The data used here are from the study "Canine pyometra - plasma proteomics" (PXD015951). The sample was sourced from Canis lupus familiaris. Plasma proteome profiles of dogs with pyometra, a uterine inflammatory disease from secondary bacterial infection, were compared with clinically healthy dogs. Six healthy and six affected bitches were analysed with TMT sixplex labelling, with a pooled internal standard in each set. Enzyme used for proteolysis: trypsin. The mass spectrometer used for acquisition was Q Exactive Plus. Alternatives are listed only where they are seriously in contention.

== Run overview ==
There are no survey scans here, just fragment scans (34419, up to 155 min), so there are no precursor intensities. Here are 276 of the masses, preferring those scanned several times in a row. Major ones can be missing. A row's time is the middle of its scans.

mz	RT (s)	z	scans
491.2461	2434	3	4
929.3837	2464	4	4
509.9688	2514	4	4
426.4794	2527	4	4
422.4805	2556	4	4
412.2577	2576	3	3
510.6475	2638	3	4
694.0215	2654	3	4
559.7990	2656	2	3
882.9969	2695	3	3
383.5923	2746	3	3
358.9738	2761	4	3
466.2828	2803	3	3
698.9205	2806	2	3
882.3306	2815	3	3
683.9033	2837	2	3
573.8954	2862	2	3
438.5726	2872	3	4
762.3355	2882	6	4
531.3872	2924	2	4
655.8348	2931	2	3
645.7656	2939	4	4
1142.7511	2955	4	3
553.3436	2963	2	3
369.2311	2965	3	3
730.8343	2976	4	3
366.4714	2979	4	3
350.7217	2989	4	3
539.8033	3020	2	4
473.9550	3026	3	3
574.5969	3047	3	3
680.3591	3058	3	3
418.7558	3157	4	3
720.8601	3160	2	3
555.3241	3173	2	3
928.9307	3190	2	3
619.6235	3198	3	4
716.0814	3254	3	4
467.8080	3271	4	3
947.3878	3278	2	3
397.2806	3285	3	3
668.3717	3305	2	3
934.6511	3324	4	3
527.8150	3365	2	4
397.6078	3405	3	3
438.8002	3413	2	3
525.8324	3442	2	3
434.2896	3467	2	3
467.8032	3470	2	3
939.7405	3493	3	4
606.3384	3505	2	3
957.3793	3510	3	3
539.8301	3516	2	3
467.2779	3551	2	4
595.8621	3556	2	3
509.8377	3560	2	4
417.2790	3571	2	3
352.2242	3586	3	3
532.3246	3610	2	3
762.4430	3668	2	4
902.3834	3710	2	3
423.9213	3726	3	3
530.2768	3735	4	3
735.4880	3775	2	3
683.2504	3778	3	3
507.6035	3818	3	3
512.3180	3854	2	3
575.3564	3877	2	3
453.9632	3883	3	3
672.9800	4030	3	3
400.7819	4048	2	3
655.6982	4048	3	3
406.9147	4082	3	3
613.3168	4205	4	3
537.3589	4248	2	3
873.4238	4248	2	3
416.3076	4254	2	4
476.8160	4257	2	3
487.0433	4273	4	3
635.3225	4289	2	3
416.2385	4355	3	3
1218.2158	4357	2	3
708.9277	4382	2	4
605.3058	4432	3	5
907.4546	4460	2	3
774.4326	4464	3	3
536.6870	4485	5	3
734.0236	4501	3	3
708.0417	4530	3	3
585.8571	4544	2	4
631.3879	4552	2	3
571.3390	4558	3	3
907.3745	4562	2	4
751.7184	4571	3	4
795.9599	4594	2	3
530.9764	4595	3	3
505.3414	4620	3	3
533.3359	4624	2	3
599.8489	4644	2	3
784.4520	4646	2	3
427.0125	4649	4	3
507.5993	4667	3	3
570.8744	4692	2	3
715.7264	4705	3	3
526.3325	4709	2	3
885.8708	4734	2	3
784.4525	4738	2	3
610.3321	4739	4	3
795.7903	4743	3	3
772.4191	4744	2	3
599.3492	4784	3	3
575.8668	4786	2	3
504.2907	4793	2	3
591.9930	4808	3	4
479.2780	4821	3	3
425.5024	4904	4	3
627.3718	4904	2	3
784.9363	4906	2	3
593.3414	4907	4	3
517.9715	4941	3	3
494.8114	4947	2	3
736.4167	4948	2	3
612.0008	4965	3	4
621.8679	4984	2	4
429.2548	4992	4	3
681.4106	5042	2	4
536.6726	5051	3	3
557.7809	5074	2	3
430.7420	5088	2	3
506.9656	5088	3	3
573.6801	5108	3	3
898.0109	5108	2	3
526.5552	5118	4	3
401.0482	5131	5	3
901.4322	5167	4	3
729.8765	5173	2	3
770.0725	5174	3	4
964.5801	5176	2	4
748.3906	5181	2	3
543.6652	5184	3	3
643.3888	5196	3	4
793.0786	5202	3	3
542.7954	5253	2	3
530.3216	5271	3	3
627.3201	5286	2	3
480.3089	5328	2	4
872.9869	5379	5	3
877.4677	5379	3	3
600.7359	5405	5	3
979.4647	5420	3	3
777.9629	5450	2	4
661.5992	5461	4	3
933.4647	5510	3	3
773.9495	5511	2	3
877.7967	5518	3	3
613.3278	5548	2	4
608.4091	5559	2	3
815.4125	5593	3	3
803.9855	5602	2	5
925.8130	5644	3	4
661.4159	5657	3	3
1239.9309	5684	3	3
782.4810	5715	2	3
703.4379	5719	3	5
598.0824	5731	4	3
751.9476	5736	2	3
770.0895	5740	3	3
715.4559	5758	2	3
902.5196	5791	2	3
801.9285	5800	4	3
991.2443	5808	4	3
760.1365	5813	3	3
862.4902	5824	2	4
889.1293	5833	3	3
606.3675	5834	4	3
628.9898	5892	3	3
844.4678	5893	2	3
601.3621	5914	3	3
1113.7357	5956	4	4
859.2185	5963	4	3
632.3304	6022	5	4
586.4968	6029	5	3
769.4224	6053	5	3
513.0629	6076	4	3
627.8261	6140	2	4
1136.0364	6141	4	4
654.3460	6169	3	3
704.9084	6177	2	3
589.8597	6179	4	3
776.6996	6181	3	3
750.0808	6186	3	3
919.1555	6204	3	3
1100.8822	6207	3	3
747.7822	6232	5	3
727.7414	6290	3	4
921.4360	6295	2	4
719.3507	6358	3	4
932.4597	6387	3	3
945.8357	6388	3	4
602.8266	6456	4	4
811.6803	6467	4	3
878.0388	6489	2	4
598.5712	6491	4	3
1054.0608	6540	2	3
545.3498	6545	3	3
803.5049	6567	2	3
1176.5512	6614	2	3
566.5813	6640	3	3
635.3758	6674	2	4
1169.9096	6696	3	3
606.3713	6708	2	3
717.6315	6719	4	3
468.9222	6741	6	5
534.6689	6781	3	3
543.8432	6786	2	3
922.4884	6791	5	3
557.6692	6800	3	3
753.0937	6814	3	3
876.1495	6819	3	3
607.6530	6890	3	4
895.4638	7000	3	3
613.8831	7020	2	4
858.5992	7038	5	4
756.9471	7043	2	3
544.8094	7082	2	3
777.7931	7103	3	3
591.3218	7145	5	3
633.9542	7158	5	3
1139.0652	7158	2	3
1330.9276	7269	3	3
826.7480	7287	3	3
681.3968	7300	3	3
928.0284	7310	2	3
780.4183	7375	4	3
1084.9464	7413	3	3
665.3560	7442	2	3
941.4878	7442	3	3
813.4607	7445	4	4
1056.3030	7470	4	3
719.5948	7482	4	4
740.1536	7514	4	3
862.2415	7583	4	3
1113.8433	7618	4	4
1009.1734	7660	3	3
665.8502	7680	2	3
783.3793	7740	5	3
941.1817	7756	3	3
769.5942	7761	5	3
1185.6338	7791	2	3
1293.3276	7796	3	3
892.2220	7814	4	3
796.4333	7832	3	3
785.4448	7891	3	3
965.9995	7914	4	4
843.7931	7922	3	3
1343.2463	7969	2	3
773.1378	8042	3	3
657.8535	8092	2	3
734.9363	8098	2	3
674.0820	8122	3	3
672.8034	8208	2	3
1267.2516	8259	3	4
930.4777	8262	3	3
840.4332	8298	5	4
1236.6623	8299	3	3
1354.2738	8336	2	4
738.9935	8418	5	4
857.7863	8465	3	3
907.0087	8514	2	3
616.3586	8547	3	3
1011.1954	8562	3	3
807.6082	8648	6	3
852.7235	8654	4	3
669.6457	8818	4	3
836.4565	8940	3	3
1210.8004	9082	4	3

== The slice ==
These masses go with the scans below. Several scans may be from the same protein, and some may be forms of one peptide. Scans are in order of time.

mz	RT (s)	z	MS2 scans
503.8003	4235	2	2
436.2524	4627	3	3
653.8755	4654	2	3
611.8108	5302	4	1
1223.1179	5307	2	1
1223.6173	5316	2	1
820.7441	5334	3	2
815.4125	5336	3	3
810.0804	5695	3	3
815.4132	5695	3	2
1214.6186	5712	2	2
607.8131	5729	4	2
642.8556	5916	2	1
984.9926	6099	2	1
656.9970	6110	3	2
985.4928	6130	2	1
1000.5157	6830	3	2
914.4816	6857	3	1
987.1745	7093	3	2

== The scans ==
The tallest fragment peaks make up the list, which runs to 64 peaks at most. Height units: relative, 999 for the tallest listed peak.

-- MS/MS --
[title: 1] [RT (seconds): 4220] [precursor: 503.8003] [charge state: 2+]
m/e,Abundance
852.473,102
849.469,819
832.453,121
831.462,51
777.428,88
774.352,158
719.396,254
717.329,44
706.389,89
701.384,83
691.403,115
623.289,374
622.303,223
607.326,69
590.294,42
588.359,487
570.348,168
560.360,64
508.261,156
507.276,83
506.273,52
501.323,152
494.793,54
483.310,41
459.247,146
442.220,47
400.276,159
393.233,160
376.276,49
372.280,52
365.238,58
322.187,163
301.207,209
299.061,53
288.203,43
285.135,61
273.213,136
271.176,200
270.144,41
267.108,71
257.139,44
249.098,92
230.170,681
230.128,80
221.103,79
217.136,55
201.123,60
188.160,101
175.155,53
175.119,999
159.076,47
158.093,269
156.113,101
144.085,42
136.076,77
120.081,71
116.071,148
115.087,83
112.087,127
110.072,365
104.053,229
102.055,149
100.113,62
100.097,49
Labelled peaks:
  175.119 y1
  288.203 y2
  506.273 y4
  607.326 y5
  706.389 y6
  301.207 b1
  400.276 b2
  501.323 b3
  588.359 b4
  719.396 b5
  158.093 y1-NH3
  271.176 y2-NH3
  590.294 y5-NH3
  483.310 b3-H2O
  570.348 b4-H2O
  701.384 b5-H2O
  273.213 a1
  372.280 a2
  560.360 a4
  691.403 a5
  494.793 precursor-H2O^2
  104.053 immonium M
  112.087 immonium R-NH3
  230.170 intact tag
Call: [TMT6plex]-AVTSMLR [confident, 99%]

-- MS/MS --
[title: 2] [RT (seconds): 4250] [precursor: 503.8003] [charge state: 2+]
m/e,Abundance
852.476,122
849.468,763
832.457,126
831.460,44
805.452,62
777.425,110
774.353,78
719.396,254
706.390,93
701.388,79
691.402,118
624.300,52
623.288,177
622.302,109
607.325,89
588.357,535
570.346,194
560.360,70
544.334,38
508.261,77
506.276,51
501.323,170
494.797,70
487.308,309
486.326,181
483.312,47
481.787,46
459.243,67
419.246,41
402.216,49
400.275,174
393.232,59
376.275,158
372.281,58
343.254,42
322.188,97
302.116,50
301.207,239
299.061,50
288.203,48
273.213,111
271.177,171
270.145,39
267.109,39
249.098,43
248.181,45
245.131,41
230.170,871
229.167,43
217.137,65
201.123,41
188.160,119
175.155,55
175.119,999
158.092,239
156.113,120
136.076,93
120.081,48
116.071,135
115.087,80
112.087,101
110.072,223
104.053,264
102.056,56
Same precursor as scan 1. Shared peaks include that scan's b3, b4, b5, y1, y2, y4, y5 and y6.
Labelled peaks:
  175.119 y1
  288.203 y2
  419.246 y3
  506.276 y4
  607.325 y5
  706.390 y6
  301.207 b1
  400.275 b2
  501.323 b3
  588.357 b4
  719.396 b5
  158.092 y1-NH3
  271.177 y2-NH3
  402.216 y3-NH3
  245.131 y4-NH3^2
  483.312 b3-H2O
  570.346 b4-H2O
  701.388 b5-H2O
  273.213 a1
  372.281 a2
  560.360 a4
  691.402 a5
  494.797 precursor-H2O^2
  201.123 VT internal
  104.053 immonium M
  112.087 immonium R-NH3
  230.170 intact tag
Call: [TMT6plex]-AVTSMLR [confident, 99%]

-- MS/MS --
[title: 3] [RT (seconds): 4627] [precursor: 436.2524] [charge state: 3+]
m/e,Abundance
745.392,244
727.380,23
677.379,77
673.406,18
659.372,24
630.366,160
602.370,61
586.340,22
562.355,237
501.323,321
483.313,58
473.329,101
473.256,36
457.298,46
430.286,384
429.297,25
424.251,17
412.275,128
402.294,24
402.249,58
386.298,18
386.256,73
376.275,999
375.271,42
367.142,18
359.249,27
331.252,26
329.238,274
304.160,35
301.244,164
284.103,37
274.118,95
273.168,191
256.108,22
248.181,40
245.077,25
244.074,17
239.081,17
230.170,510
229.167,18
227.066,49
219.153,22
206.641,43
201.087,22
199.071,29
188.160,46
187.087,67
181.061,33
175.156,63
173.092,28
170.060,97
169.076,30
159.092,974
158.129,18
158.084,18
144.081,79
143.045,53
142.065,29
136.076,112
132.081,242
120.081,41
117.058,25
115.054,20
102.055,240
Labelled peaks:
  376.275 y1
  562.355 y2
  677.379 y3
  329.238 b1
  430.286 b2
  501.323 b3
  630.366 b4
  745.392 b5
  359.249 y1-NH3
  273.168 y2-NH3^2
  659.372 y3-H2O
  412.275 b2-H2O
  483.313 b3-H2O
  727.380 b5-H2O
  301.244 a1
  402.294 a2
  473.329 a3
  602.370 a4
  173.092 TA internal
  201.087 AE internal
  227.066 ED-H2O internal
  245.077 ED internal
  102.055 immonium E
  159.092 immonium W
  230.170 intact tag
Call: [TMT6plex]-VTAEDWK[TMT6plex] [confident, 99%]

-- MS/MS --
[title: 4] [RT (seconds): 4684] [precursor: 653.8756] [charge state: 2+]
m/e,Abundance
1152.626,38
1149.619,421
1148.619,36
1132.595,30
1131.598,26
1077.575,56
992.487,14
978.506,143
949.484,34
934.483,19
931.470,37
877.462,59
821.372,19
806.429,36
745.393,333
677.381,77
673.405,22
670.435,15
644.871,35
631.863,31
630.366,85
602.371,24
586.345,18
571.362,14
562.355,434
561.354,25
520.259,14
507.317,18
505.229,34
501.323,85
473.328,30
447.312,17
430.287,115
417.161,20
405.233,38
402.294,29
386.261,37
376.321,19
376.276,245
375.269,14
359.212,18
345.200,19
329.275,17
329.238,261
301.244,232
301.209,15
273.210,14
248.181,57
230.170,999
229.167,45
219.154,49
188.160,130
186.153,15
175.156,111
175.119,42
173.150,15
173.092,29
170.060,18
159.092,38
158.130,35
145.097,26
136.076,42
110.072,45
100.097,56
Same neutral mass as scan 3, in a different charge state. The peaks in common include that scan's b1, b2, b3, b4, b5, y1, y2 and y3.
Labelled peaks:
  376.276 y1
  562.355 y2
  677.381 y3
  806.429 y4
  877.462 y5
  978.506 y6
  329.238 b1
  430.287 b2
  501.323 b3
  630.366 b4
  745.393 b5
  931.470 b6
  301.244 a1
  402.294 a2
  473.328 a3
  602.371 a4
  644.871 precursor-H2O^2
  145.097 TA-CO internal
  173.092 TA internal
  417.161 TAED internal
  159.092 immonium W
  230.170 intact tag
Call: [TMT6plex]-VTAEDWK[TMT6plex] [confident, 99%]

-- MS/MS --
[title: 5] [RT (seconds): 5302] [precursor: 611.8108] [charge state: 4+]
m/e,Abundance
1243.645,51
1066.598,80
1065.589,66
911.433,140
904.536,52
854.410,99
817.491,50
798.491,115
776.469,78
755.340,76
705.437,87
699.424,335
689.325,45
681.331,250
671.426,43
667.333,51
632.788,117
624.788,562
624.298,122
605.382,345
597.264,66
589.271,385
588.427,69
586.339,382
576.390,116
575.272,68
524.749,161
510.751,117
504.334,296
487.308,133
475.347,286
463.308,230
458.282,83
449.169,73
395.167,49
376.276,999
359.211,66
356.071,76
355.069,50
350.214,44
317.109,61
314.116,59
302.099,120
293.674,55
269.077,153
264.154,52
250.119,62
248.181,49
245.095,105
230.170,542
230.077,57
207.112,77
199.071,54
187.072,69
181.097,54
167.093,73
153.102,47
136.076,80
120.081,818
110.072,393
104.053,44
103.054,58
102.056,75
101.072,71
Labelled peaks:
  376.276 y1
  504.334 y2
  605.382 y3
  624.298 b3
  755.340 b4
  854.410 b5
  911.433 b6
  524.749 b7^2
  589.271 b8^2
  624.788 b9^2
  681.331 b10^2
  487.308 y2-NH3
  245.095 PM[Oxidation] internal
  395.167 GHEA internal
  101.072 immonium Q
  102.056 immonium E
  104.053 immonium M
  110.072 immonium H
  120.081 immonium F
  230.170 intact tag
Call: [TMT6plex]-FSC[Carbamidomethyl]MVGHEALPM[Oxidation]SFTQK[TMT6plex] [confident, 99%]

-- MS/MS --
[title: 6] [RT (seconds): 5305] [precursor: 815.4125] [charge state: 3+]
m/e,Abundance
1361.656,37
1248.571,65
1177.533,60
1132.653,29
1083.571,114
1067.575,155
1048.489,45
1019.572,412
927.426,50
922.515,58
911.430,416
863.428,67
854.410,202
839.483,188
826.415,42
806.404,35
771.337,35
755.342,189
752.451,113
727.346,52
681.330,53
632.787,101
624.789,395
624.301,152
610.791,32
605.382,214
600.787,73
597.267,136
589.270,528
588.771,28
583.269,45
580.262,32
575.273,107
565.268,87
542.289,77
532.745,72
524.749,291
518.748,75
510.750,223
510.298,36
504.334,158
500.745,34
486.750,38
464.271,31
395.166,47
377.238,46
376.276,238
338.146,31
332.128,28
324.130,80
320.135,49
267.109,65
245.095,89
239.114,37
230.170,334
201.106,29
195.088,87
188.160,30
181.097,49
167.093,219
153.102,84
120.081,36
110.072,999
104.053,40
The same neutral mass as scan 5, in a different charge state and at about the same time. Shared peaks include scan 5's b6, b7^2, b8^2, b9^2, b10^2, y1, y2 and y3.
Labelled peaks:
  376.276 y1
  504.334 y2
  605.382 y3
  752.451 y4
  839.483 y5
  1083.571 y7
  542.289 y7^2
  377.238 b1
  464.271 b2
  624.301 b3
  755.342 b4
  854.410 b5
  911.430 b6
  1048.489 b7
  524.749 b7^2
  1177.533 b8
  589.270 b8^2
  1248.571 b9
  624.789 b9^2
  1361.656 b10
  681.330 b10^2
  922.515 y6-CH4SO
  1019.572 y7-CH4SO
  1132.653 y8-CH4SO
  580.262 b8-H2O^2
  727.346 a4
  826.415 a5
  167.093 GH-CO internal
  195.088 GH internal
  239.114 HE-CO internal
  245.095 PM[Oxidation] internal
  267.109 HE internal
  320.135 HEA-H2O internal
  324.130 GHE internal
  332.128 PM[Oxidation]S internal
  338.146 HEA internal
  395.166 GHEA internal
  104.053 immonium M
  110.072 immonium H
  120.081 immonium F
  230.170 intact tag
Call: [TMT6plex]-FSC[Carbamidomethyl]MVGHEALPM[Oxidation]SFTQK[TMT6plex] [confident, 99%]

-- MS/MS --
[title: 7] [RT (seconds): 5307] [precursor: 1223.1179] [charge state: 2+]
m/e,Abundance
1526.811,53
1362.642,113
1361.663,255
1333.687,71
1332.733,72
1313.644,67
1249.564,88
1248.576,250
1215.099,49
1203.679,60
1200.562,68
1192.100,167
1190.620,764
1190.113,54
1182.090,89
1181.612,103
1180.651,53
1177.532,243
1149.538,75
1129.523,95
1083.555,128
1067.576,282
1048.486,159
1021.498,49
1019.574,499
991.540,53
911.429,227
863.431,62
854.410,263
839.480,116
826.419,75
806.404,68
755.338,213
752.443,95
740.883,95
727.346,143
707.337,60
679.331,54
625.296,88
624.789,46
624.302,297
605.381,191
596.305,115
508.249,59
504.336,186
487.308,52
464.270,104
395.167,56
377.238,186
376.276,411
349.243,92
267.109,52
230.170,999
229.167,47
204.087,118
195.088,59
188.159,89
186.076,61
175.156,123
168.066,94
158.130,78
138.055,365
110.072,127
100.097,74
Labelled peaks:
  376.276 y1
  504.336 y2
  605.381 y3
  752.443 y4
  839.480 y5
  1083.555 y7
  377.238 b1
  464.270 b2
  624.302 b3
  755.338 b4
  854.410 b5
  911.429 b6
  1048.486 b7
  1177.532 b8
  1248.576 b9
  624.789 b9^2
  1361.663 b10
  487.308 y2-NH3
  1019.574 y7-CH4SO
  1332.733 y10-CH4SO
  1526.811 y12-CH4SO
  349.243 a1
  596.305 a3
  727.346 a4
  826.419 a5
  1149.538 a8
  1190.620 precursor-CH4SO^2
  395.167 GHEA internal
  110.072 immonium H
  230.170 intact tag
  625.296 b9^2 isotope
Call: [TMT6plex]-FSC[Carbamidomethyl]MVGHEALPM[Oxidation]SFTQK[TMT6plex] with an M+1 precursor [fairly confident, 90%]; alternatively [TMT6plex]-FSC[Carbamidomethyl]MVGHEALP[Oxidation]MSFTQK[TMT6plex] with an M+1 precursor [doubtful, 10%]
These differ only in where the modification sits.

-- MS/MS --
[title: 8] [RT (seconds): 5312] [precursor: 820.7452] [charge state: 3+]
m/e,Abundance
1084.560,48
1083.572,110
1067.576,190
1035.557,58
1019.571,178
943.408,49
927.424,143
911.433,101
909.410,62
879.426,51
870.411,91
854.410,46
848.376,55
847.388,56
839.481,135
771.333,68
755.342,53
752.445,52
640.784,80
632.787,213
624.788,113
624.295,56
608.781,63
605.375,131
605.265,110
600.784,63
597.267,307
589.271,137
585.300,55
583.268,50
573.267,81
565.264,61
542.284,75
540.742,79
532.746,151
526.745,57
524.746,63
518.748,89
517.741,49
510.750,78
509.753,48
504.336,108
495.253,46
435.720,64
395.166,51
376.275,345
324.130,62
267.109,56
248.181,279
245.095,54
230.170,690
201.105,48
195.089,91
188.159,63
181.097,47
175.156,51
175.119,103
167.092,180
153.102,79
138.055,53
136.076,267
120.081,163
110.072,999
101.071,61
Relative to scan 6, this peptide measures about 16.00 Da heavier. Shared peaks include scan 6's b3, y1, y2, y3, y4, y5, y7 and y7^2. Moved by the same mass, divided by the ion's charge: scan 6's b4 to 771.333, b5 to 870.411, b6 to 927.424, b7^2 to 532.746, b8^2 to 597.267.
Labelled peaks:
  376.275 y1
  504.336 y2
  605.375 y3
  752.445 y4
  839.481 y5
  1083.572 y7
  542.284 y7^2
  624.295 b3
  771.333 b4
  870.411 b5
  927.424 b6
  532.746 b7^2
  597.267 b8^2
  632.787 b9^2
  1019.571 y7-CH4SO
  909.410 b6-H2O
  167.092 GH-CO internal
  195.089 GH internal
  245.095 PM[Oxidation] internal
  267.109 HE internal
  324.130 GHE internal
  395.166 GHEA internal
  101.071 immonium Q
  110.072 immonium H
  120.081 immonium F
  230.170 intact tag
Call: [TMT6plex]-FSC[Carbamidomethyl]M[Oxidation]VGHEALPM[Oxidation]SFTQK[TMT6plex] [confident, 98%]

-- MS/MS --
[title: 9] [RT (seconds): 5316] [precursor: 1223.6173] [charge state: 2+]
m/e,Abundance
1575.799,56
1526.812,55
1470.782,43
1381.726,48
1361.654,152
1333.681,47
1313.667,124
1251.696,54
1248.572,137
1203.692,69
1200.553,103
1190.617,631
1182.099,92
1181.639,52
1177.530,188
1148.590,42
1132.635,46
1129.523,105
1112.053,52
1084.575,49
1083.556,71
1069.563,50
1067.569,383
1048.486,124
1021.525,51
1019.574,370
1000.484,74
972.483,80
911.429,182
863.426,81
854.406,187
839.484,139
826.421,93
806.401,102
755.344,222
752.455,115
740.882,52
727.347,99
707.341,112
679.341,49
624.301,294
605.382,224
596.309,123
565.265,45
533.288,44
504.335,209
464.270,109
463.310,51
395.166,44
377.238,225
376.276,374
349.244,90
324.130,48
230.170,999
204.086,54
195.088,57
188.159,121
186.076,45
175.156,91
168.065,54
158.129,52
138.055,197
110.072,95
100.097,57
Labelled peaks:
  376.276 y1
  504.335 y2
  605.382 y3
  752.455 y4
  839.484 y5
  377.238 b1
  464.270 b2
  624.301 b3
  755.344 b4
  854.406 b5
  911.429 b6
  1048.486 b7
  1177.530 b8
  1248.572 b9
  1361.654 b10
  1019.574 y7-CH4SO
  1203.692 y9-CH4SO
  1526.812 y12-CH4SO
  349.244 a1
  596.309 a3
  727.347 a4
  826.421 a5
  1190.617 precursor-CH4SO^2
  324.130 GHE internal
  395.166 GHEA internal
  110.072 immonium H
  230.170 intact tag
Call: [TMT6plex]-FSC[Carbamidomethyl]MVGHEALPM[Oxidation]SFTQK[TMT6plex] with an M+2 precursor [fairly confident, 90%]; alternatively [TMT6plex]-FSC[Carbamidomethyl]MVGHEALP[Oxidation]MSFTQK[TMT6plex] with an M+2 precursor [doubtful, 10%]
These differ only in where the modification sits.

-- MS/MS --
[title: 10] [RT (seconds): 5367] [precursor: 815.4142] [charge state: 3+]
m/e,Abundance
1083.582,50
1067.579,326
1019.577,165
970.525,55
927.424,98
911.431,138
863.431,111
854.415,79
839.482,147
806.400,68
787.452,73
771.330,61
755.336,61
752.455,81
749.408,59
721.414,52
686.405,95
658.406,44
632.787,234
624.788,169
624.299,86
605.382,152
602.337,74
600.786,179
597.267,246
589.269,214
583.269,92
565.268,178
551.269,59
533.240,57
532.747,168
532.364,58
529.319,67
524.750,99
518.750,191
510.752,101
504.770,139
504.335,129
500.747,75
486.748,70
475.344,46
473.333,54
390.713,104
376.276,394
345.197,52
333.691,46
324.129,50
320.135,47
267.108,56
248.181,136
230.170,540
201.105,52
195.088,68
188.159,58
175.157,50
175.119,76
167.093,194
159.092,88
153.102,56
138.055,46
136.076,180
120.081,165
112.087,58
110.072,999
The same precursor as scan 6. A modification may sit on another residue here, which would move the fragments between the two sites. Recurring here: scan 6's b3, y1, y2, y3, y4 and y5.
Labelled peaks:
  376.276 y1
  504.335 y2
  605.382 y3
  752.455 y4
  839.482 y5
  970.525 y6
  1067.579 y7
  624.299 b3
  771.330 b4
  927.424 b6
  532.747 b7^2
  597.267 b8^2
  632.787 b9^2
  863.431 b6-CH4SO
  167.093 GH-CO internal
  195.088 GH internal
  267.108 HE internal
  324.129 GHE internal
  110.072 immonium H
  120.081 immonium F
  230.170 intact tag
Call: [TMT6plex]-FSC[Carbamidomethyl]M[Oxidation]VGHEALPMSFTQK[TMT6plex] [leaning, 75%]; alternatively [TMT6plex]-FSC[Carbamidomethyl]MVGH[Oxidation]EALPMSFTQK[TMT6plex] [doubtful, 15%]; alternatively [TMT6plex]-FSC[Carbamidomethyl]MVGHEALPM[Oxidation]SFTQK[TMT6plex] [doubtful, 10%]
These differ only in where the modification sits.

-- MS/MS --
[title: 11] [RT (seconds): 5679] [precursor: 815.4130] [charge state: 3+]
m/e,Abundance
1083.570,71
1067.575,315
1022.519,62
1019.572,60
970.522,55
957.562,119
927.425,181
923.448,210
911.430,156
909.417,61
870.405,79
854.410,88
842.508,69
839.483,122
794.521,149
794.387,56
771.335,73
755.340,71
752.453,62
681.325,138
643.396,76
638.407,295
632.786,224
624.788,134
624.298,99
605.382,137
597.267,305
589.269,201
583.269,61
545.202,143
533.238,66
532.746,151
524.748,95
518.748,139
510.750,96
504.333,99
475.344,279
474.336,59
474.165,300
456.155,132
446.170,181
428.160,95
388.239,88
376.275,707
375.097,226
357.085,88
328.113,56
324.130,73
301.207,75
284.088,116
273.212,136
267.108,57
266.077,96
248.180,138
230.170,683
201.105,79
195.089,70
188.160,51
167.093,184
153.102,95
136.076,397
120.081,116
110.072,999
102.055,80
Same precursor as scan 6, but 6 min later. A modification may sit on another residue here, which would move the fragments between the two sites. Recurring here: scan 6's b3, y1, y2, y3, y4 and y5.
Labelled peaks:
  376.275 y1
  504.333 y2
  605.382 y3
  752.453 y4
  839.483 y5
  970.522 y6
  1067.575 y7
  624.298 b3
  771.335 b4
  870.405 b5
  927.425 b6
  532.746 b7^2
  597.267 b8^2
  632.786 b9^2
  909.417 b6-H2O
  324.130 GHE internal
  102.055 immonium E
  110.072 immonium H
  120.081 immonium F
  230.170 intact tag
Call: [TMT6plex]-FSC[Carbamidomethyl]M[Oxidation]VGHEALPMSFTQK[TMT6plex] [fairly confident, 95%]

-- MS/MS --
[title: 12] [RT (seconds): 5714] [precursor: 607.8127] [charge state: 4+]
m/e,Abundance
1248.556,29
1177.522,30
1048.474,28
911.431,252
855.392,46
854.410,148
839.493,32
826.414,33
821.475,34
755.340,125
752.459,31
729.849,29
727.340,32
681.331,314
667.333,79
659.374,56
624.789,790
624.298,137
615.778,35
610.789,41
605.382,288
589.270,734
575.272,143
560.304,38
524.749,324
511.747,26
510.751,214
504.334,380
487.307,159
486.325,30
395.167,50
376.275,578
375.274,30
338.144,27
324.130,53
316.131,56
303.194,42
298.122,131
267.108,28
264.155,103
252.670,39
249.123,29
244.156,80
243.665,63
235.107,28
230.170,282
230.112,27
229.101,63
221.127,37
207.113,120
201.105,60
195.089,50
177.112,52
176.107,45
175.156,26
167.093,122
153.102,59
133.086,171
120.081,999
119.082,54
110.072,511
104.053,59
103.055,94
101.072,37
Against scan 5, the neutral mass is about 15.99 Da lighter. Recurring here: scan 5's b6, b7^2, b8^2, b9^2, b10^2, y1, y2 and y3.
Labelled peaks:
  376.275 y1
  504.334 y2
  252.670 y2^2
  605.382 y3
  303.194 y3^2
  624.298 b3
  755.340 b4
  854.410 b5
  911.431 b6
  524.749 b7^2
  1177.522 b8
  589.270 b8^2
  624.789 b9^2
  681.331 b10^2
  486.325 y2-H2O
  487.307 y2-NH3
  244.156 y2-NH3^2
  821.475 y5-H2O
  615.778 b9-H2O^2
  826.414 a5
  167.093 GH-CO internal
  195.089 GH internal
  201.105 PM-CO internal
  207.113 SF-CO internal
  221.127 FT-CO internal
  229.101 PM internal
  230.112 TQ internal
  235.107 SF internal
  249.123 FT internal
  267.108 HE internal
  298.122 PMS-H2O internal
  316.131 PMS internal
  324.130 GHE internal
  338.144 HEA internal
  395.167 GHEA internal
  101.072 immonium Q
  104.053 immonium M
  110.072 immonium H
  120.081 immonium F
  230.170 intact tag
Call: [TMT6plex]-FSC[Carbamidomethyl]MVGHEALPMSFTQK[TMT6plex] [confident, 99%]

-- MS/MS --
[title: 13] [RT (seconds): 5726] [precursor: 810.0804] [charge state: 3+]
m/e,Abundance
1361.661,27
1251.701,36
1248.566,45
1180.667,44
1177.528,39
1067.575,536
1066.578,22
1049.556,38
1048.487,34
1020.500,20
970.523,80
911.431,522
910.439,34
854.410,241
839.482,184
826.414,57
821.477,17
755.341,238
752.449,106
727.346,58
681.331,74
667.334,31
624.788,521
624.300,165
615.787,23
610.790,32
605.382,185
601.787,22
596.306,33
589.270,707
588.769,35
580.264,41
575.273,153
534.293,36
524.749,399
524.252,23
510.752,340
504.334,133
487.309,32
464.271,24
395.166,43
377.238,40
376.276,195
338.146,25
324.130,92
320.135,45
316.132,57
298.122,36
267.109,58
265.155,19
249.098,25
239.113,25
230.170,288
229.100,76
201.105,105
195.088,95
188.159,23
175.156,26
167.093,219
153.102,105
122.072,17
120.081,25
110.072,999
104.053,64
The same neutral mass as scan 12, in a different charge state and at about the same time. Shared peaks include scan 12's b7^2, b8, b8^2, b9^2, b10^2, y1, y2 and y3.
Labelled peaks:
  376.276 y1
  504.334 y2
  605.382 y3
  752.449 y4
  839.482 y5
  970.523 y6
  1067.575 y7
  534.293 y7^2
  1180.667 y8
  1251.701 y9
  377.238 b1
  464.271 b2
  624.300 b3
  755.341 b4
  854.410 b5
  911.431 b6
  1048.487 b7
  524.749 b7^2
  1177.528 b8
  589.270 b8^2
  1248.566 b9
  624.788 b9^2
  1361.661 b10
  681.331 b10^2
  487.309 y2-NH3
  821.477 y5-H2O
  1049.556 y7-H2O
  580.264 b8-H2O^2
  615.787 b9-H2O^2
  596.306 a3
  727.346 a4
  826.414 a5
  1020.500 a7
  167.093 GH-CO internal
  195.088 GH internal
  201.105 PM-CO internal
  229.100 PM internal
  239.113 HE-CO internal
  249.098 HE-H2O internal
  267.109 HE internal
  298.122 PMS-H2O internal
  316.132 PMS internal
  320.135 HEA-H2O internal
  324.130 GHE internal
  338.146 HEA internal
  395.166 GHEA internal
  104.053 immonium M
  110.072 immonium H
  120.081 immonium F
  230.170 intact tag
Call: [TMT6plex]-FSC[Carbamidomethyl]MVGHEALPMSFTQK[TMT6plex] [confident, 99%]

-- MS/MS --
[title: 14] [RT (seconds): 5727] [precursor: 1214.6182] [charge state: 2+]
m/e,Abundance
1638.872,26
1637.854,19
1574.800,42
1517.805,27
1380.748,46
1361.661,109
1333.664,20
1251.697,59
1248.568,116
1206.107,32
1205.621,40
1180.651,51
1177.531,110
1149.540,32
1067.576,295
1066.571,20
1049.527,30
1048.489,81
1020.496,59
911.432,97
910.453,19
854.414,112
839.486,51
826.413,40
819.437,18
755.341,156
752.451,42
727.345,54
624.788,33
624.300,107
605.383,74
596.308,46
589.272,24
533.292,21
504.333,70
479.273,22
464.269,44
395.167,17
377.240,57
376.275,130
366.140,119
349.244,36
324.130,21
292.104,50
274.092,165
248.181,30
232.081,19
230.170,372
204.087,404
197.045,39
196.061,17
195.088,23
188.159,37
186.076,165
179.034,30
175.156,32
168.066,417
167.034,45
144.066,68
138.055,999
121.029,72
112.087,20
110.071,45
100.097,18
The same neutral mass as scan 12, at another charge and at about the same time. Shared peaks include that scan's b5, b6, b8, b8^2, b9^2, y1, y2 and y3.
Labelled peaks:
  376.275 y1
  504.333 y2
  605.383 y3
  752.451 y4
  839.486 y5
  1067.576 y7
  1180.651 y8
  1251.697 y9
  1380.748 y10
  1517.805 y11
  1574.800 y12
  377.240 b1
  464.269 b2
  624.300 b3
  755.341 b4
  854.414 b5
  911.432 b6
  1048.489 b7
  1177.531 b8
  589.272 b8^2
  1248.568 b9
  624.788 b9^2
  1361.661 b10
  349.244 a1
  596.308 a3
  727.345 a4
  826.413 a5
  1020.496 a7
  1149.540 a8
  1333.664 a10
  1205.621 precursor-H2O^2
  1206.107 precursor-NH3^2
  324.130 GHE internal
  395.167 GHEA internal
  110.071 immonium H
  230.170 intact tag
Call: [TMT6plex]-FSC[Carbamidomethyl]MVGHEALPMSFTQK[TMT6plex] [confident, 99%]

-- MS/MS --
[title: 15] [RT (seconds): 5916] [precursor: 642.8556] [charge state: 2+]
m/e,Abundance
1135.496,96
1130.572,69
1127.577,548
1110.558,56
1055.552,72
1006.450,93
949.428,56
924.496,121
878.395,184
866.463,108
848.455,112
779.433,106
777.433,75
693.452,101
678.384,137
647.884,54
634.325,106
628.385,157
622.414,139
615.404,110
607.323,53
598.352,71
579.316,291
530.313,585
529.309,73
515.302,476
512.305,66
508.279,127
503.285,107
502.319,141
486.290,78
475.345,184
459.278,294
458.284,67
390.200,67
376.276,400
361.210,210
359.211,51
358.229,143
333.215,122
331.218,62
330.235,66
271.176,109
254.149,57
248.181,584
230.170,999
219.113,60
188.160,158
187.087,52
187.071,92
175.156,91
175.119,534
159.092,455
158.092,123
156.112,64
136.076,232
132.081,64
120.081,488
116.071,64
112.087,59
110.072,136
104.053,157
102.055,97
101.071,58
Against scan 1, this peptide measures about 278.11 Da heavier. Shared peaks include that scan's y1 and y5. Shifted by that mass: that scan's b1 to 579.316 (b3 here), b2 to 678.384 (b4 here), b3 to 779.433 (b5 here), b4 to 866.463 (b6 here).
Labelled peaks:
  175.119 y1
  607.323 y5
  777.433 y7
  924.496 y8
  361.210 b1
  508.279 b2
  579.316 b3
  678.384 b4
  779.433 b5
  866.463 b6
  158.092 y1-NH3
  271.176 y2-NH3
  848.455 b6-H2O
  333.215 a1
  104.053 immonium M
  112.087 immonium R-NH3
  120.081 immonium F
  230.170 intact tag
Call: [TMT6plex]-MFAVTSMLR [confident, 99%]

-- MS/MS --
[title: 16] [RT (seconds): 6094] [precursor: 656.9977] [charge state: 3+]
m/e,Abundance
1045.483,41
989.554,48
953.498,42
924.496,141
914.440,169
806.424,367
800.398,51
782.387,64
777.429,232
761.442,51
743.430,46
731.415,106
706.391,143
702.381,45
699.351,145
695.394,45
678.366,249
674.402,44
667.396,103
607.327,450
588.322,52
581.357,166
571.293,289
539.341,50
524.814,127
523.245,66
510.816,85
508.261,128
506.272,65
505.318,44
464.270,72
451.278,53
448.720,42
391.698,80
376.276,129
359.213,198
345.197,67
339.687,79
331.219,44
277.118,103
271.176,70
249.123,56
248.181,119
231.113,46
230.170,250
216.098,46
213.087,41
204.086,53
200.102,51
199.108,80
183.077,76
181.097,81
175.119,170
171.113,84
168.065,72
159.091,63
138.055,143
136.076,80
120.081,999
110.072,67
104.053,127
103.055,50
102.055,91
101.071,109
Relative to scan 15, this peptide measures about 684.27 Da heavier. The peaks in common include that scan's y1, y5, y7 and y8. Moved by the same mass: scan 15's b1 to 1045.483 (b7 here).
Labelled peaks:
  175.119 y1
  506.272 y4
  607.327 y5
  706.391 y6
  777.429 y7
  924.496 y8
  359.213 b1
  571.293 b3
  699.351 b4
  800.398 b5
  914.440 b6
  1045.483 b7
  271.176 y2-NH3
  782.387 b5-H2O
  331.219 a1
  171.113 AV internal
  213.087 PD internal
  216.098 TN internal
  101.071 immonium Q
  102.055 immonium E
  104.053 immonium M
  120.081 immonium F
  230.170 intact tag
Call: [TMT6plex]-EPDQTNMFAVTSMLR [confident, 99%]

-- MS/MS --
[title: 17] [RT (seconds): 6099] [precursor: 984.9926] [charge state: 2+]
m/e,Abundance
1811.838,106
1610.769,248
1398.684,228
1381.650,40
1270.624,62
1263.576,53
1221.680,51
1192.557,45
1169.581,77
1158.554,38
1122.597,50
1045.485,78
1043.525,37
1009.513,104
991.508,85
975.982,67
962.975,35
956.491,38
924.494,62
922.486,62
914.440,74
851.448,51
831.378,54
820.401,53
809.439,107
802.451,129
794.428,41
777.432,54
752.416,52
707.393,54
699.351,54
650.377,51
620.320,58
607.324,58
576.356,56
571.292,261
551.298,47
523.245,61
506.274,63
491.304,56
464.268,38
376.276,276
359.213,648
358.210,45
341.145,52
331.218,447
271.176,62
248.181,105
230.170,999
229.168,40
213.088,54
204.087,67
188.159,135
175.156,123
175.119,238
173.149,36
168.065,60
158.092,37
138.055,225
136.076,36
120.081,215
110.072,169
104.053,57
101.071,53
Same neutral mass as scan 16, in a different charge state and at about the same time. Shared peaks include that scan's b4, b6, b7, y1, y4, y5, y7 and y8.
Labelled peaks:
  175.119 y1
  506.274 y4
  607.324 y5
  777.432 y7
  924.494 y8
  1169.581 y10
  1270.624 y11
  1398.684 y12
  1610.769 y14
  359.213 b1
  571.292 b3
  699.351 b4
  914.440 b6
  1045.485 b7
  1192.557 b8
  1263.576 b9
  158.092 y1-NH3
  271.176 y2-NH3
  1381.650 y12-NH3
  331.218 a1
  975.982 precursor-H2O^2
  213.088 PD internal
  341.145 PDQ internal
  101.071 immonium Q
  104.053 immonium M
  120.081 immonium F
  230.170 intact tag
Call: [TMT6plex]-EPDQTNMFAVTSMLR [confident, 99%]

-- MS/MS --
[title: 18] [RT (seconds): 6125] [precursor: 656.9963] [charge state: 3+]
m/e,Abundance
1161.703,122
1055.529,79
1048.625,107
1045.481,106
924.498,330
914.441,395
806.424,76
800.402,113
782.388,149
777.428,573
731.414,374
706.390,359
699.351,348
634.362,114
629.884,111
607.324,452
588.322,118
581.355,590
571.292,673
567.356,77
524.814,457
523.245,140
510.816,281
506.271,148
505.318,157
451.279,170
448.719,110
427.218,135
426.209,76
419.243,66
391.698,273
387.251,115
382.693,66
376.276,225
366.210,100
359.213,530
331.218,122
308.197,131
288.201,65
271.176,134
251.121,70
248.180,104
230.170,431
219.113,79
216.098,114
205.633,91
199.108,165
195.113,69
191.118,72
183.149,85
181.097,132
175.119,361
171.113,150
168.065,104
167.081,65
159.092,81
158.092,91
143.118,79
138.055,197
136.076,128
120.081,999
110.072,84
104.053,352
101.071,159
The same neutral mass as scan 17, at another charge and at about the same time. Shared peaks include scan 17's b4, b6, b7, y1, y4, y5, y7 and y8.
Labelled peaks:
  175.119 y1
  288.201 y2
  419.243 y3
  506.271 y4
  607.324 y5
  706.390 y6
  777.428 y7
  924.498 y8
  1055.529 y9
  359.213 b1
  571.292 b3
  699.351 b4
  800.402 b5
  914.441 b6
  1045.481 b7
  158.092 y1-NH3
  271.176 y2-NH3
  782.388 b5-H2O
  331.218 a1
  143.118 AV-CO internal
  171.113 AV internal
  191.118 FA-CO internal
  216.098 TN internal
  219.113 FA internal
  101.071 immonium Q
  104.053 immonium M
  120.081 immonium F
  230.170 intact tag
Call: [TMT6plex]-EPDQTNMFAVTSMLR [confident, 99%]
Looks chimeric with: [TMT6plex]-K[TMT6plex]ADAGFLPPLPTLDPEEK[TMT6plex] (4+), giving y1 376.276, y2 505.318, y3 634.362, y4 731.414, b6 1048.625, b7 1161.703

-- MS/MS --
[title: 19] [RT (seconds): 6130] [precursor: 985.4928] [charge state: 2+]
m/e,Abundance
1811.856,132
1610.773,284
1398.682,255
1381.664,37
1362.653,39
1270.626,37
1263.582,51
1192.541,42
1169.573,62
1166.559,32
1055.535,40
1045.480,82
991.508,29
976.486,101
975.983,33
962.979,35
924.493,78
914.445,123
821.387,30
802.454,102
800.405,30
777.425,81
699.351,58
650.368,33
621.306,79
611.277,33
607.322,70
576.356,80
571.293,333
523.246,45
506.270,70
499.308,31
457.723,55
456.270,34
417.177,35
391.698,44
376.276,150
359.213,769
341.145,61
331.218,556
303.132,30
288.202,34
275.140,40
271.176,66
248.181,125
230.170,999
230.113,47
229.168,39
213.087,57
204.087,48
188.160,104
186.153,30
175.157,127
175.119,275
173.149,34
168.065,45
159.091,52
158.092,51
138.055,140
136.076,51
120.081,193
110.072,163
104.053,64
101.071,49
Labelled peaks:
  175.119 y1
  288.202 y2
  506.270 y4
  607.322 y5
  777.425 y7
  924.493 y8
  1055.535 y9
  1169.573 y10
  1270.626 y11
  1398.682 y12
  1610.773 y14
  359.213 b1
  456.270 b2
  571.293 b3
  699.351 b4
  800.405 b5
  914.445 b6
  1045.480 b7
  1192.541 b8
  1263.582 b9
  1362.653 b10
  158.092 y1-NH3
  271.176 y2-NH3
  1381.664 y12-NH3
  331.218 a1
  975.983 precursor-H2O^2
  976.486 precursor-NH3^2
  213.087 PD internal
  230.113 QT internal
  341.145 PDQ internal
  101.071 immonium Q
  104.053 immonium M
  120.081 immonium F
  230.170 intact tag
Call: [TMT6plex]-EPDQTNMFAVTSMLR with an M+1 precursor [confident, 99%]

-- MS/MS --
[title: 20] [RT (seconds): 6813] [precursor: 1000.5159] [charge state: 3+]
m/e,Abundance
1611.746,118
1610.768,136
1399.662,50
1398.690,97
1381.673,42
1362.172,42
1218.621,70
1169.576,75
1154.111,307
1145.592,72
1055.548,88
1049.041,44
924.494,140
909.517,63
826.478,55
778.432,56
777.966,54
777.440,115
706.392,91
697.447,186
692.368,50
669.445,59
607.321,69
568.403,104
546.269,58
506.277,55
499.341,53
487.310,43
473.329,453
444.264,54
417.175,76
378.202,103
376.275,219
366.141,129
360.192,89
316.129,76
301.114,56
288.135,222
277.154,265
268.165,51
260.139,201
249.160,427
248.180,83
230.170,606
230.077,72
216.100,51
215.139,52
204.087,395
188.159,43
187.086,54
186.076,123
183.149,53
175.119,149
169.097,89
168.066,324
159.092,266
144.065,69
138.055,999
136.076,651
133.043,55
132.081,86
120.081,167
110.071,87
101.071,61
Against scan 16, this peptide measures about 1030.55 Da heavier. The peaks in common include scan 16's y1, y4, y5, y6, y7 and y8.
Labelled peaks:
  175.119 y1
  506.277 y4
  607.321 y5
  706.392 y6
  777.440 y7
  924.494 y8
  1055.548 y9
  1169.576 y10
  1398.690 y12
  1610.768 y14
  1049.041 y16^2
  1154.111 y18^2
  1218.621 y19^2
  1362.172 y21^2
  277.154 b2
  378.202 b3
  1381.673 y12-NH3
  1145.592 y18-NH3^2
  360.192 b3-H2O
  546.269 b4-H2O
  249.160 a2
  417.175 TWE internal
  568.403 PLK[TMT6plex] internal
  697.447 EPLK[TMT6plex] internal
  101.071 immonium Q
  120.081 immonium F
  136.076 immonium Y
  159.092 immonium W
  230.170 intact tag
Call: YLTWEPLK[TMT6plex]EPDQTNMFAVTSMLR [confident, 99%]

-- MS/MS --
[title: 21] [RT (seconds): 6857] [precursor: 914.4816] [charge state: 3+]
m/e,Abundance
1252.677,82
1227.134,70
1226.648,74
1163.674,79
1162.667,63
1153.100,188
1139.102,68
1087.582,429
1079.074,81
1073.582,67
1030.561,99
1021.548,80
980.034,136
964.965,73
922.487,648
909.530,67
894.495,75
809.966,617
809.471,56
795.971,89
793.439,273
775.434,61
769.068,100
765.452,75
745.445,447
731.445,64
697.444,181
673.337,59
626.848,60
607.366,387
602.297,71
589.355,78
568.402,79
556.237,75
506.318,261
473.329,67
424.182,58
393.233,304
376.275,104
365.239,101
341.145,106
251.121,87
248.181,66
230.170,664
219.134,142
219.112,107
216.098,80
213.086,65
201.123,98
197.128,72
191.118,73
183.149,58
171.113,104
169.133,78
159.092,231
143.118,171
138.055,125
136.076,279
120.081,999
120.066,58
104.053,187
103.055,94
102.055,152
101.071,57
Labelled peaks:
  120.066 y1
  219.134 y2
  393.233 b1
  506.318 b2
  607.366 b3
  793.439 b4
  922.487 b5
  745.445 b8^2
  809.966 b9^2
  980.034 b12^2
  1030.561 b13^2
  1087.582 b14^2
  1153.100 b15^2
  102.055 y1-H2O
  201.123 y2-H2O
  589.355 b3-H2O
  775.434 b4-H2O
  1021.548 b13-H2O^2
  1079.074 b14-NH3^2
  365.239 a1
  765.452 a4
  894.495 a5
  143.118 AV-CO internal
  171.113 AV internal
  191.118 FA-CO internal
  213.086 PD internal
  216.098 TN internal
  219.112 FA internal
  341.145 PDQ internal
  556.237 PDQTN internal
  568.402 PLK[TMT6plex] internal
  697.444 EPLK[TMT6plex] internal
  909.530 PLK[TMT6plex]EPD internal
  101.071 immonium Q
  104.053 immonium M
  120.081 immonium F
  136.076 immonium Y
  159.092 immonium W
  230.170 intact tag
Call: [TMT6plex]-YLTWEPLK[TMT6plex]EPDQTNMFAVT [confident, 99%]

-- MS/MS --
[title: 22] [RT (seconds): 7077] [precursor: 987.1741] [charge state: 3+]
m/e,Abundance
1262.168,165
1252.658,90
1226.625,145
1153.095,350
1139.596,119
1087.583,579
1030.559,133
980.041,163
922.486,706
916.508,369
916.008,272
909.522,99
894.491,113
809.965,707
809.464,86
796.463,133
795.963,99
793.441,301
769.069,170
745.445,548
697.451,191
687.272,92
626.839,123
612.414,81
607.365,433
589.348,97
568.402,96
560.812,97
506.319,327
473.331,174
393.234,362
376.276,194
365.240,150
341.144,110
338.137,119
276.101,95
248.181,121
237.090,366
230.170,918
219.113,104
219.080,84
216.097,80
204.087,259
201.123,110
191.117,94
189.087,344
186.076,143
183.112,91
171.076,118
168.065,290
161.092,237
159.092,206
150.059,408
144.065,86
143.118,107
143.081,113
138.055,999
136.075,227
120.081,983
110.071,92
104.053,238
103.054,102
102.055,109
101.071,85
Relative to scan 21, the neutral mass is about 218.08 Da heavier. Shared peaks include scan 21's b4, b5, b8^2, b9^2, b12^2, b13^2, b14^2 and b15^2. Shifted by that mass: scan 21's y1 to 338.137 (y3 here).
Labelled peaks:
  150.059 y1
  237.090 y2
  338.137 y3
  393.234 b1
  506.319 b2
  607.365 b3
  793.441 b4
  922.486 b5
  745.445 b8^2
  809.965 b9^2
  916.008 b11^2
  980.041 b12^2
  1030.559 b13^2
  1087.583 b14^2
  1153.095 b15^2
  1226.625 b16^2
  1262.168 b17^2
  219.080 y2-H2O
  589.348 b3-H2O
  365.240 a1
  894.491 a5
  161.092 TS-CO internal
  171.076 TS-H2O internal
  183.112 VT-H2O internal
  189.087 TS internal
  191.117 FA-CO internal
  201.123 VT internal
  216.097 TN internal
  219.113 FA internal
  341.144 PDQ internal
  568.402 PLK[TMT6plex] internal
  687.272 PDQTNM internal
  909.522 PLK[TMT6plex]EPD internal
  101.071 immonium Q
  102.055 immonium E
  104.053 immonium M
  120.081 immonium F
  136.075 immonium Y
  159.092 immonium W
  230.170 intact tag
  916.508 b11^2 isotope
Call: [TMT6plex]-YLTWEPLK[TMT6plex]EPDQTNMFAVTSM [confident, 99%]

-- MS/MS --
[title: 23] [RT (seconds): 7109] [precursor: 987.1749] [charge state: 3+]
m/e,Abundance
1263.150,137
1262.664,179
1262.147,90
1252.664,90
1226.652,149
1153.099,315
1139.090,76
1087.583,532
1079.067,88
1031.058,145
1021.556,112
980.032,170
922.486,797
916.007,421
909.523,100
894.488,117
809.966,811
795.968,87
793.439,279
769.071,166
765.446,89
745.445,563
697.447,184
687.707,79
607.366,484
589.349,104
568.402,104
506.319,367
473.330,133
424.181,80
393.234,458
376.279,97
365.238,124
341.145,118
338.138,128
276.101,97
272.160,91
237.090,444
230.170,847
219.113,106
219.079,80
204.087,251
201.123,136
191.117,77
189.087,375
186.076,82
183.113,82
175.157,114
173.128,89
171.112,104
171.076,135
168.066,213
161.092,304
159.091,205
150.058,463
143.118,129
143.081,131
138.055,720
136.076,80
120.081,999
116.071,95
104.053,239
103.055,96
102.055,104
Same precursor as scan 22. Shared peaks include scan 22's b11^2, b12^2, b14^2, b15^2, b17^2, y1, y2 and y3.
Labelled peaks:
  150.058 y1
  237.090 y2
  338.138 y3
  393.234 b1
  506.319 b2
  607.366 b3
  793.439 b4
  922.486 b5
  745.445 b8^2
  809.966 b9^2
  916.007 b11^2
  980.032 b12^2
  1087.583 b14^2
  1153.099 b15^2
  1262.147 b17^2
  219.079 y2-H2O
  589.349 b3-H2O
  1021.556 b13-H2O^2
  1079.067 b14-NH3^2
  365.238 a1
  765.446 a4
  894.488 a5
  143.118 AV-CO internal
  161.092 TS-CO internal
  171.076 TS-H2O internal
  171.112 AV internal
  173.128 VT-CO internal
  183.113 VT-H2O internal
  189.087 TS internal
  191.117 FA-CO internal
  201.123 VT internal
  219.113 FA internal
  272.160 AVT internal
  341.145 PDQ internal
  568.402 PLK[TMT6plex] internal
  697.447 EPLK[TMT6plex] internal
  909.523 PLK[TMT6plex]EPD internal
  102.055 immonium E
  104.053 immonium M
  120.081 immonium F
  136.076 immonium Y
  159.091 immonium W
  230.170 intact tag
Call: [TMT6plex]-YLTWEPLK[TMT6plex]EPDQTNMFAVTSM [confident, 99%]

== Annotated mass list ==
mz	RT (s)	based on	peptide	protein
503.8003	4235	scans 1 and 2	[TMT6plex]-AVTSMLR	Ig-like domain-containing protein (A0A8C0Q611)
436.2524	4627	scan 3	[TMT6plex]-VTAEDWK[TMT6plex]	Ig-like domain-containing protein (A0A8C0Q611)
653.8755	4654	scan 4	[TMT6plex]-VTAEDWK[TMT6plex]	Ig-like domain-containing protein (A0A8C0Q611)
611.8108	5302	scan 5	[TMT6plex]-FSC[Carbamidomethyl]MVGHEALPM[Oxidation]SFTQK[TMT6plex]	Ig-like domain-containing protein (A0A8C0Q611)
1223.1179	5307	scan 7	[TMT6plex]-FSC[Carbamidomethyl]MVGHEALPM[Oxidation]SFTQK[TMT6plex] with an M+1 precursor (site uncertain)	Ig-like domain-containing protein (A0A8C0Q611)
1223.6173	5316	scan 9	[TMT6plex]-FSC[Carbamidomethyl]MVGHEALPM[Oxidation]SFTQK[TMT6plex] with an M+2 precursor (site uncertain)	Ig-like domain-containing protein (A0A8C0Q611)
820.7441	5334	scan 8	[TMT6plex]-FSC[Carbamidomethyl]M[Oxidation]VGHEALPM[Oxidation]SFTQK[TMT6plex]	Ig-like domain-containing protein (A0A8C0Q611)
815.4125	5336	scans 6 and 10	[TMT6plex]-FSC[Carbamidomethyl]MVGHEALPM[Oxidation]SFTQK[TMT6plex]	Ig-like domain-containing protein (A0A8C0Q611)
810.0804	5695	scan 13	[TMT6plex]-FSC[Carbamidomethyl]MVGHEALPMSFTQK[TMT6plex]	Ig-like domain-containing protein (A0A8C0Q611)
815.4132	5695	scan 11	[TMT6plex]-FSC[Carbamidomethyl]M[Oxidation]VGHEALPMSFTQK[TMT6plex]	Ig-like domain-containing protein (A0A8C0Q611)
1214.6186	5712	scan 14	[TMT6plex]-FSC[Carbamidomethyl]MVGHEALPMSFTQK[TMT6plex]	Ig-like domain-containing protein (A0A8C0Q611)
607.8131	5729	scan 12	[TMT6plex]-FSC[Carbamidomethyl]MVGHEALPMSFTQK[TMT6plex]	Ig-like domain-containing protein (A0A8C0Q611)
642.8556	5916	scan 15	[TMT6plex]-MFAVTSMLR	Ig-like domain-containing protein (A0A8C0Q611)
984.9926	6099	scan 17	[TMT6plex]-EPDQTNMFAVTSMLR	Ig-like domain-containing protein (A0A8C0Q611)
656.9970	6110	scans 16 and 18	[TMT6plex]-EPDQTNMFAVTSMLR	Ig-like domain-containing protein (A0A8C0Q611)
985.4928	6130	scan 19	[TMT6plex]-EPDQTNMFAVTSMLR with an M+1 precursor	Ig-like domain-containing protein (A0A8C0Q611)
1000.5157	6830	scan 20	YLTWEPLK[TMT6plex]EPDQTNMFAVTSMLR	Ig-like domain-containing protein (A0A8C0Q611)
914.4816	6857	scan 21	[TMT6plex]-YLTWEPLK[TMT6plex]EPDQTNMFAVT	Ig-like domain-containing protein (A0A8C0Q611)
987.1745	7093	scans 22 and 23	[TMT6plex]-YLTWEPLK[TMT6plex]EPDQTNMFAVTSM	Ig-like domain-containing protein (A0A8C0Q611)

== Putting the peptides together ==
- Scans 1, 2, 3, 4, 5, 6, 7, 8, 9, 10, 11, 12, 13, 14, 15, 16, 17, 18, 19, 20, 21, 22 and 23: 8 peptides of Ig-like domain-containing protein (A0A8C0Q611). These scans cover residues 376-405 and 410-426 of its 452 residues.